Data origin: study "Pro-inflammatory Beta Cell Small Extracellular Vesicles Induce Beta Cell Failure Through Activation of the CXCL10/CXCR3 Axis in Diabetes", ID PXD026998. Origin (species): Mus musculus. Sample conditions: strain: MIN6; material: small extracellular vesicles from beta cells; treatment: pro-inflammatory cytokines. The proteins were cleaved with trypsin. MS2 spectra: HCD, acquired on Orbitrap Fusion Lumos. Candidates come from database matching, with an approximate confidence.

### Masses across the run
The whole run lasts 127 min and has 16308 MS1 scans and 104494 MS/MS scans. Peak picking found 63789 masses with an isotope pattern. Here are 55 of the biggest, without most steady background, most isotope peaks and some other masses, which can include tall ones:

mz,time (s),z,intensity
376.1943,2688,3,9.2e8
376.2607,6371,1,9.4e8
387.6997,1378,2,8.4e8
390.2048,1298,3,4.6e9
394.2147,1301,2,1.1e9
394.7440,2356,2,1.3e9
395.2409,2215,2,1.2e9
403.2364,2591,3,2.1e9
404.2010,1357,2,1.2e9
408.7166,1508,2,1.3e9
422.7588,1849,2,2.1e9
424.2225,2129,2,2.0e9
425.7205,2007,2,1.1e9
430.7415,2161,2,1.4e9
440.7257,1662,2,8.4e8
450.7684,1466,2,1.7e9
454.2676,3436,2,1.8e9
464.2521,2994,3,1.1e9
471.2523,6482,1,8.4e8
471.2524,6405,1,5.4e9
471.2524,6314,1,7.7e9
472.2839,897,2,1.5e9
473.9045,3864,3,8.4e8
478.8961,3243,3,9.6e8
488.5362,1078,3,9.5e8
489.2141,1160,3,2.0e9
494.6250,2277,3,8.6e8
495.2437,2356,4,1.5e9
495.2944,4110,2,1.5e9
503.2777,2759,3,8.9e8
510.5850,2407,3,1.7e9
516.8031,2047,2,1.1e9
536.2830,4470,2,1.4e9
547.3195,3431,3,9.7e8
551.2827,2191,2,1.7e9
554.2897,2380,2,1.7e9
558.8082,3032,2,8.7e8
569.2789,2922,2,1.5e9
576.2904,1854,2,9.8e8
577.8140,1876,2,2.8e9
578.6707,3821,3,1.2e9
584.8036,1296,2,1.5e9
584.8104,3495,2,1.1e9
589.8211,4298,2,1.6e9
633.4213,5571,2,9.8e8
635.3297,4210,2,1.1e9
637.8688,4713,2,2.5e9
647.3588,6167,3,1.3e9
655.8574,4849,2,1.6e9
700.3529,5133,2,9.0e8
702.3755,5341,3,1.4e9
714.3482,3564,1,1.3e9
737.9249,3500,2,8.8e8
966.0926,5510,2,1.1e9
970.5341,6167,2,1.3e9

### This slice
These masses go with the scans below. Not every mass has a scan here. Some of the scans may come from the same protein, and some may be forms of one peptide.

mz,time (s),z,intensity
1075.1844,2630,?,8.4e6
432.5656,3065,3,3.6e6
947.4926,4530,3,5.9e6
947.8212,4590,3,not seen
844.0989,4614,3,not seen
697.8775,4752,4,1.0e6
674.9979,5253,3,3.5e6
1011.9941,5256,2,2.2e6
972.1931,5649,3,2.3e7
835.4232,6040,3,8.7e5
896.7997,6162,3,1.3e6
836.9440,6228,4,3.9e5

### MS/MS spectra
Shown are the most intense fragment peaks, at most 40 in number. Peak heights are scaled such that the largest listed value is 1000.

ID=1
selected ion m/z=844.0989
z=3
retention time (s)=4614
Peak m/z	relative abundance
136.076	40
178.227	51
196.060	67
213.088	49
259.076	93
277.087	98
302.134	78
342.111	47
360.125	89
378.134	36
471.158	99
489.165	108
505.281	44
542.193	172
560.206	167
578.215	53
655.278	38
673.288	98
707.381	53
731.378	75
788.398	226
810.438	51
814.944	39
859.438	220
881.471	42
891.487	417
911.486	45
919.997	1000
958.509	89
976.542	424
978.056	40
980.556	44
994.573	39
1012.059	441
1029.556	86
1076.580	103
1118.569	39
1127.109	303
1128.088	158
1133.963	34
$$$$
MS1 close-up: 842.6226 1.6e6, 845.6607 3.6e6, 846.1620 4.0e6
Peak assignments:
- y18(2+), 919.997
- y20(2+), 1012.059
- y19(2+), 976.542
- y17(2+), 891.487
- y22(2+), 1127.109
- y7, 788.398
- y8, 859.438
- b5-H2O, 560.206
- b4-H2O, 489.165
- y21(2+), 1076.580
- b6-H2O, 673.288
- b2, 277.087
- b2-H2O, 259.076
- y9, 958.509
- b3-H2O, 360.125
- int TEA, 302.134
- y6, 731.378
- b5, 578.215
- y13(2+), 707.381
- b2-CH4SO, 213.088
- y18-NH3(2+), 911.486
- y4, 505.281
- b3, 378.134
First choice: EM(ox)TEALGPGTIRDLAVAGPEMQVK with an M+1 precursor, almost certain
Protein: Major vault protein (Mvp, Q9EQK5)

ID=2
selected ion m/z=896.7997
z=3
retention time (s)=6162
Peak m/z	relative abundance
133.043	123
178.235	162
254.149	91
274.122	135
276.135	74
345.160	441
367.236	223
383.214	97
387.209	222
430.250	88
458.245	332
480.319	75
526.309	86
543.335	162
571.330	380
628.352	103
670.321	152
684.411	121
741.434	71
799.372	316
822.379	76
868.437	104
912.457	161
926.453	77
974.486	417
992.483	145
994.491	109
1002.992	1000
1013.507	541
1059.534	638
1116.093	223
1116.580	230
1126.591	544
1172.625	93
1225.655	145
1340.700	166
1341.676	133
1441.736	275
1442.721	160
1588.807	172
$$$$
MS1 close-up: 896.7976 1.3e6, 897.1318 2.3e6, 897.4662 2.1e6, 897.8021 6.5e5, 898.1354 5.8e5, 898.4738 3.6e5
Peak assignments:
- y18(2+), 1002.992
- y19(2+), 1059.534
- y10, 1126.591
- y9, 1013.507
- b3, 345.160
- y17(2+), 974.486
- b5, 571.330
- b4, 458.245
- y7, 799.372
- y13, 1441.736
- int LC(cam)L, 387.209
- y14, 1588.807
- y12, 1340.700
- a5, 543.335
- y8, 912.457
- y6, 670.321
- y11, 1225.655
- int LC(cam), 274.122
- Imm-C(cam), 133.043
- b6, 684.411
- y18-NH3(2+), 994.491
- y15(2+), 868.437
- y3, 383.214
- y21(2+), 1172.625
- a4, 430.250
- y5-H2O(2+), 276.135
- b7, 741.434
First choice: ALC(cam)LLLGPDFFTDVITIETADHAR, almost certain
Protein: Major vault protein (Mvp, Q9EQK5)

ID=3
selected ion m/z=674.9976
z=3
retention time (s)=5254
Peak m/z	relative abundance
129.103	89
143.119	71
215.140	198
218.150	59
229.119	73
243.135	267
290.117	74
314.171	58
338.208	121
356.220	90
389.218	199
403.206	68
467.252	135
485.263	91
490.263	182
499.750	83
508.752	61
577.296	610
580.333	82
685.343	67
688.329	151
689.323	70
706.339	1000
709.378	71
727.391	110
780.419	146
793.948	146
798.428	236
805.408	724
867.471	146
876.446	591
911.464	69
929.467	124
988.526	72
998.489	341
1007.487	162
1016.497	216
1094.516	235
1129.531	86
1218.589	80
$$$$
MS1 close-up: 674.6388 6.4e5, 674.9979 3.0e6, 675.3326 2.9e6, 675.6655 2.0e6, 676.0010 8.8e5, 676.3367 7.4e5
Peak assignments:
- y7, 706.339
- y8, 805.408
- y6, 577.296
- y9, 876.446
- b9-H2O, 998.489
- b2, 243.135
- b7, 798.428
- y11, 1094.516
- b9, 1016.497
- y4, 389.218
- a2, 215.140
- y5, 490.263
- y10, 1007.487
- y7-H2O, 688.329
- b7-H2O, 780.419
- b4-H2O, 467.252
- b8, 929.467
- b3-H2O, 338.208
- b6, 727.391
- b4, 485.263
- b3, 356.220
- y1-H2O, 129.103
- b10-H2O, 1129.531
- b5-H2O, 580.333
- b11, 1218.589
- int AMS, 290.117
- int VE, 229.119
- b6-H2O, 709.378
- b8-H2O, 911.464
- y8(2+), 403.206
- y2, 218.150
- int LEA, 314.171
First choice: ELLELEAMSMAVESTGNAK, almost certain
Protein: Major vault protein (Mvp, Q9EQK5)

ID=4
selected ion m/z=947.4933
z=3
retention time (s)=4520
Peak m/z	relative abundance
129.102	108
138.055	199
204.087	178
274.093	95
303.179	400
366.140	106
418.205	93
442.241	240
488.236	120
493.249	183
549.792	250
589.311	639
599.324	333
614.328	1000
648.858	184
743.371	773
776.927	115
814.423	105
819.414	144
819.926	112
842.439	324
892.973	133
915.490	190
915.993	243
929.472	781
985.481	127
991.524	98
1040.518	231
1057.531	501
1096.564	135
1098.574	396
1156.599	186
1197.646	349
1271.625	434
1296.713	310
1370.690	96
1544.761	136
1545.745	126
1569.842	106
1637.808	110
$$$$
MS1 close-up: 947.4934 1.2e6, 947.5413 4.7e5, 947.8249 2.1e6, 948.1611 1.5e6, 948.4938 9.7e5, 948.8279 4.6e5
Peak assignments:
- y5, 614.328
- y8, 929.472
- y6, 743.371
- b5, 589.311
- y9, 1057.531
- y11, 1271.625
- y2, 303.179
- b10, 1098.574
- b11, 1197.646
- b11(2+), 599.324
- y7, 842.439
- b12, 1296.713
- b10(2+), 549.792
- b4, 442.241
- y10, 1156.599
- b12(2+), 648.858
- b9(2+), 493.249
- y14, 1544.761
- b9, 985.481
- b15, 1569.842
- b7, 814.423
- y12, 1370.690
- y3, 418.205
First choice: DRAVFPQNGLVVSSVDVQSVEPVDQR, almost certain
Protein: Major vault protein (Mvp, Q9EQK5)

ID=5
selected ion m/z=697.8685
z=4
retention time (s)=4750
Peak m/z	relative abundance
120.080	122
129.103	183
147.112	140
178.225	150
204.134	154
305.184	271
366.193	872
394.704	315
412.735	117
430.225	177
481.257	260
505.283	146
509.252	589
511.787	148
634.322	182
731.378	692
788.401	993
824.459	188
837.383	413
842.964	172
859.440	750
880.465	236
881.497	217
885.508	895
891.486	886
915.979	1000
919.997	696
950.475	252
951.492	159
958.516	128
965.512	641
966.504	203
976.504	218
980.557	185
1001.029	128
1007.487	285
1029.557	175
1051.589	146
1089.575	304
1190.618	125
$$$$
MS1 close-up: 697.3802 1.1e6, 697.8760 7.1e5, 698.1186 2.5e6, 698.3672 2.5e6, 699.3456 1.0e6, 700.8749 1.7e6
Peak assignments:
- b17(2+), 915.979
- y7, 788.401
- y17(2+), 891.486
- y6(2+), 366.193
- y8, 859.440
- y18(2+), 919.997
- y6, 731.378
- b18(2+), 965.512
- b7, 837.383
- y7(2+), 394.704
- b9, 1007.487
- b8, 950.475
- b16(2+), 880.465
- y1-H2O, 129.103
- y5, 634.322
- y8(2+), 430.225
- y10, 1029.557
- y16(2+), 842.964
- y4, 505.283
- y1, 147.112
- b19(2+), 1001.029
- y9, 958.516
- Imm-F, 120.080
First choice: FKEMTEALGPGTIRDLAVAGPEMQVK, highly likely
Protein: Major vault protein (Mvp, Q9EQK5)

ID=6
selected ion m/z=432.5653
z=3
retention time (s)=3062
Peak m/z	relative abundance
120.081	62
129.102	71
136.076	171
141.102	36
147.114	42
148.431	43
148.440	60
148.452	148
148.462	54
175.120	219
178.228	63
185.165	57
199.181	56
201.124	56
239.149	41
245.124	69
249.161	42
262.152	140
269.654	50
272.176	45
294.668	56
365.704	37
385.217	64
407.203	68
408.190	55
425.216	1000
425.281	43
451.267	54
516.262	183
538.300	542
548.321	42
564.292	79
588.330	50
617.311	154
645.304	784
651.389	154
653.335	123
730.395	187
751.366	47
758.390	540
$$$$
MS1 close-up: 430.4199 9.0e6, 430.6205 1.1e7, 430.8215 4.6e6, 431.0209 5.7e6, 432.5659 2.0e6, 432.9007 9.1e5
Peak assignments:
- y3, 425.216
- b5, 645.304
- y4, 538.300
- b6, 758.390
- y1, 175.120
- a6, 730.395
- b4, 516.262
- Imm-Y, 136.076
- y5, 651.389
- a5, 617.311
- y2, 262.152
- y2-NH3, 245.124
- y3-H2O, 407.203
- b3, 385.217
- b2-NH3(2+), 120.081
- y3-NH3, 408.190
- y4(2+), 269.654
- b2-NH3, 239.149
First choice: VREMELIYSR, almost certain
Protein: Major vault protein (Mvp, Q9EQK5)

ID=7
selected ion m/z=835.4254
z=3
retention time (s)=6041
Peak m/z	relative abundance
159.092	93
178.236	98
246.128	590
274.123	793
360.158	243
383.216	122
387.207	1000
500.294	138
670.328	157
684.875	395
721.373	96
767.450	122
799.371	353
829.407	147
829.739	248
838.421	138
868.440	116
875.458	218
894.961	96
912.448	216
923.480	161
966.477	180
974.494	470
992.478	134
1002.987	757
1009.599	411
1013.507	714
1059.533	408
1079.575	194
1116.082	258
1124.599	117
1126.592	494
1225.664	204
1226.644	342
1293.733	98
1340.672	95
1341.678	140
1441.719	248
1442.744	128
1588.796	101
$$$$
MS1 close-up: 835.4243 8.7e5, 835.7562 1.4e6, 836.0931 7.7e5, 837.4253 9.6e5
Compared with scan 2, this peptide measures about 184.12 Da lighter. Shared peaks include scan 2's y11, y12, y13, y14, y15(2+), y17(2+), y18(2+) and y19(2+). Shifted by that mass: that scan's b4 to 274.123 (b2 here), b5 to 387.207 (b3 here), b6 to 500.294 (b4 here).
Peak assignments:
- b3, 387.207
- b2, 274.123
- y18(2+), 1002.987
- y9, 1013.507
- a2, 246.128
- y10, 1126.592
- y17(2+), 974.494
- y19(2+), 1059.533
- y7, 799.371
- y20(2+), 1116.082
- y13, 1441.719
- p-NH3(3+), 829.739
- int PDF, 360.158
- y8, 912.448
- y11, 1225.664
- y6, 670.328
- p-H2O(3+), 829.407
- y12 M+1, 1341.678
- b4, 500.294
- y3, 383.216
- y15(2+), 868.440
- y14, 1588.796
- y13(2+), 721.373
- y12, 1340.672
First choice: C(cam)LLLGPDFFTDVITIETADHAR, almost certain
Protein: Major vault protein (Mvp, Q9EQK5)

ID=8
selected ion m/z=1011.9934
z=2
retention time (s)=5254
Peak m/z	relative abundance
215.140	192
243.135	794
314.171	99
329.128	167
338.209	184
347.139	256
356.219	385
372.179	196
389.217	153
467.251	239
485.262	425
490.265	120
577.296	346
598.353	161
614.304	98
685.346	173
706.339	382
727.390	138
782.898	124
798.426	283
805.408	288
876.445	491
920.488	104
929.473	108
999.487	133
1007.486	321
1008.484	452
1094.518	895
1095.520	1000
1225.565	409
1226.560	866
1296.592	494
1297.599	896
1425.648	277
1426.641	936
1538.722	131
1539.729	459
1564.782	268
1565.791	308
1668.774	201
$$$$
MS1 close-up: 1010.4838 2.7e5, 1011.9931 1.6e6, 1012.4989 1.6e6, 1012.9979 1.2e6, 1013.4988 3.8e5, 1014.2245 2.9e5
The same neutral mass as scan 3, in a different charge state and at about the same time. Recurring here: that scan's y4, y5, y6, y7, y8, y9, y10 and y11.
Peak assignments:
- y11 M+1, 1095.520
- y11, 1094.518
- b2, 243.135
- y13, 1296.592
- y9, 876.445
- b4, 485.262
- y12, 1225.565
- b3, 356.219
- y7, 706.339
- y6, 577.296
- y10, 1007.486
- y8, 805.408
- b7, 798.426
- y14, 1425.648
- b4-H2O, 467.251
- int ELE, 372.179
- a2, 215.140
- b3-H2O, 338.209
- b5, 598.353
- y4, 389.217
- b6, 727.390
- y15, 1538.722
- y5, 490.265
- b8, 929.473
- int LEA, 314.171
First choice: ELLELEAMSMAVESTGNAK, almost certain
Protein: Major vault protein (Mvp, Q9EQK5)

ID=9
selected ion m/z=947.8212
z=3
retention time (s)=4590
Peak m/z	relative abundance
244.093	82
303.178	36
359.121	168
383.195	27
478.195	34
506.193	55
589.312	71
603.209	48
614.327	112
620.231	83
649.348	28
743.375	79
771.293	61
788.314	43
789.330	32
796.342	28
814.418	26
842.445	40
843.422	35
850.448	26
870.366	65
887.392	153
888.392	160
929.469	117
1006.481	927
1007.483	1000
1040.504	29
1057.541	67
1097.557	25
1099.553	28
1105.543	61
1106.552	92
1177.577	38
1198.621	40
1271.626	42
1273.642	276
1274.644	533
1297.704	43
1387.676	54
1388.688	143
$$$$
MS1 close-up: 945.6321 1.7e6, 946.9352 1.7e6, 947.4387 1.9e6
Relative to scan 4, the neutral mass is about 0.98 Da heavier. Recurring here: scan 4's b7, y2, y5, y6, y7, y8, y9 and y11. Moved by the same mass, divided by the ion's charge: that scan's b10 to 1099.553, b11 to 1198.621, b12 to 1297.704, b12(2+) to 649.348.
Peak assignments:
- y8, 929.469
- y5, 614.327
- y6, 743.375
- b5, 589.312
- y9, 1057.541
- b21-H2O(2+), 1105.543
- b12, 1297.704
- y11, 1271.626
- y7, 842.445
- b11, 1198.621
- y2, 303.178
- b16(2+), 843.422
- y9-NH3, 1040.504
- b12(2+), 649.348
- b10, 1099.553
- b7, 814.418
First choice: DRAVFPQN(deam)GLVVSSVDVQSVEPVDQR, highly likely
Protein: Major vault protein (Mvp, Q9EQK5)

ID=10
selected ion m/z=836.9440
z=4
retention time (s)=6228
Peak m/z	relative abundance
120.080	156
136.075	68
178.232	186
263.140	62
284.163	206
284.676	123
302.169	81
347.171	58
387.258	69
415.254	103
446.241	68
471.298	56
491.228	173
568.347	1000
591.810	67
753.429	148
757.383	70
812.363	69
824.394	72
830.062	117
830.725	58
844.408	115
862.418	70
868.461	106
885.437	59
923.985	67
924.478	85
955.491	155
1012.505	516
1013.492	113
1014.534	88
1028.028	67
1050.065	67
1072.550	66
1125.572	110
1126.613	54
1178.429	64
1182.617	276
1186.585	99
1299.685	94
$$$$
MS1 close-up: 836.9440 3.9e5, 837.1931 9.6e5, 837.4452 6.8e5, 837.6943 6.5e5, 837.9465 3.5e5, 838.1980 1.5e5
Peak assignments:
- y5, 568.347
- y10, 1012.505
- y12, 1182.617
- b3-H2O, 284.163
- Imm-F, 120.080
- y9, 955.491
- y7, 753.429
- y5(2+), 284.676
- b9-H2O, 844.408
- y11, 1125.572
- y8, 868.461
- b4, 415.254
- b12, 1186.585
- b13, 1299.685
- y20-H2O(2+), 1014.534
- b3, 302.169
- b8-H2O, 757.383
- b9, 862.418
- a4, 387.258
- y12(2+), 591.810
- b11, 1072.550
- y4, 471.298
First choice: STLITDGSSPINLFNTAFGLLGLGSDGQPPVQK, highly likely
Protein: Major vault protein (Mvp, Q9EQK5)

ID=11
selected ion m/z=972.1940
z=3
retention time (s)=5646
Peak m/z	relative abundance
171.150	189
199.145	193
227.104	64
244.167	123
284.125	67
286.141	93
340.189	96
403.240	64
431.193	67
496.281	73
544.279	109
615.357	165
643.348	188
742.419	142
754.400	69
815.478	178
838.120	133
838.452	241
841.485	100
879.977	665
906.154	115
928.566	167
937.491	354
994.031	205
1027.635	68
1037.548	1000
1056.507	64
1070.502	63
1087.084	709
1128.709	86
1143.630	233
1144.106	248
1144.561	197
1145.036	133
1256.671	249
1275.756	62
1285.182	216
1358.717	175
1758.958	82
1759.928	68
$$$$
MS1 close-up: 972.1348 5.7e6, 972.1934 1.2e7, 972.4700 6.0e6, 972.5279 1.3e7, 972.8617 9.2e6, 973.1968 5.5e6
Peak assignments:
- y19(2+), 1037.548
- y20(2+), 1087.084
- y16(2+), 879.977
- y17(2+), 937.491
- y23(2+), 1256.671
- y21(2+), 1143.630
- y24(2+), 1285.182
- y18(2+), 994.031
- b2, 199.145
- a2, 171.150
- y8, 815.478
- y25(2+), 1358.717
- y9, 928.566
- y6, 615.357
- b7, 742.419
- y2, 244.167
- y25(3+), 906.154
- b8, 841.485
- int PEL, 340.189
- y16, 1758.958
- y10, 1027.635
- int FGPE, 431.193
- int GPE, 284.125
- int PE, 227.104
- b4, 403.240
- y12, 1275.756
First choice: VVFGPELVSLDPEEQFTVLSLSAGRPK, almost certain
Protein: Major vault protein (Mvp, Q9EQK5)

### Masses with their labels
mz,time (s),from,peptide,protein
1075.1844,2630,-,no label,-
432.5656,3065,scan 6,VREMELIYSR,Mvp
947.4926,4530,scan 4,DRAVFPQNGLVVSSVDVQSVEPVDQR,Mvp
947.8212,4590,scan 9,DRAVFPQN(deam)GLVVSSVDVQSVEPVDQR,Mvp
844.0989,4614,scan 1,EM(ox)TEALGPGTIRDLAVAGPEMQVK with an M+1 precursor,Mvp
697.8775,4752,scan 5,FKEMTEALGPGTIRDLAVAGPEMQVK,Mvp
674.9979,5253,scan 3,ELLELEAMSMAVESTGNAK,Mvp
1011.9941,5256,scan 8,ELLELEAMSMAVESTGNAK,Mvp
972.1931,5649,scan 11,VVFGPELVSLDPEEQFTVLSLSAGRPK,Mvp
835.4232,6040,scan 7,C(cam)LLLGPDFFTDVITIETADHAR,Mvp
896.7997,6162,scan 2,ALC(cam)LLLGPDFFTDVITIETADHAR,Mvp
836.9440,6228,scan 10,STLITDGSSPINLFNTAFGLLGLGSDGQPPVQK,Mvp

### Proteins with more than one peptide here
- Scans 1, 2, 3, 4, 5, 6, 7, 8, 9, 10 and 11: 9 peptides of Major vault protein (Mvp, Q9EQK5). These scans cover residues 480-506, 513-536, 624-649, 705-723, 765-774, 795-820 and 829-861 of its 861 residues.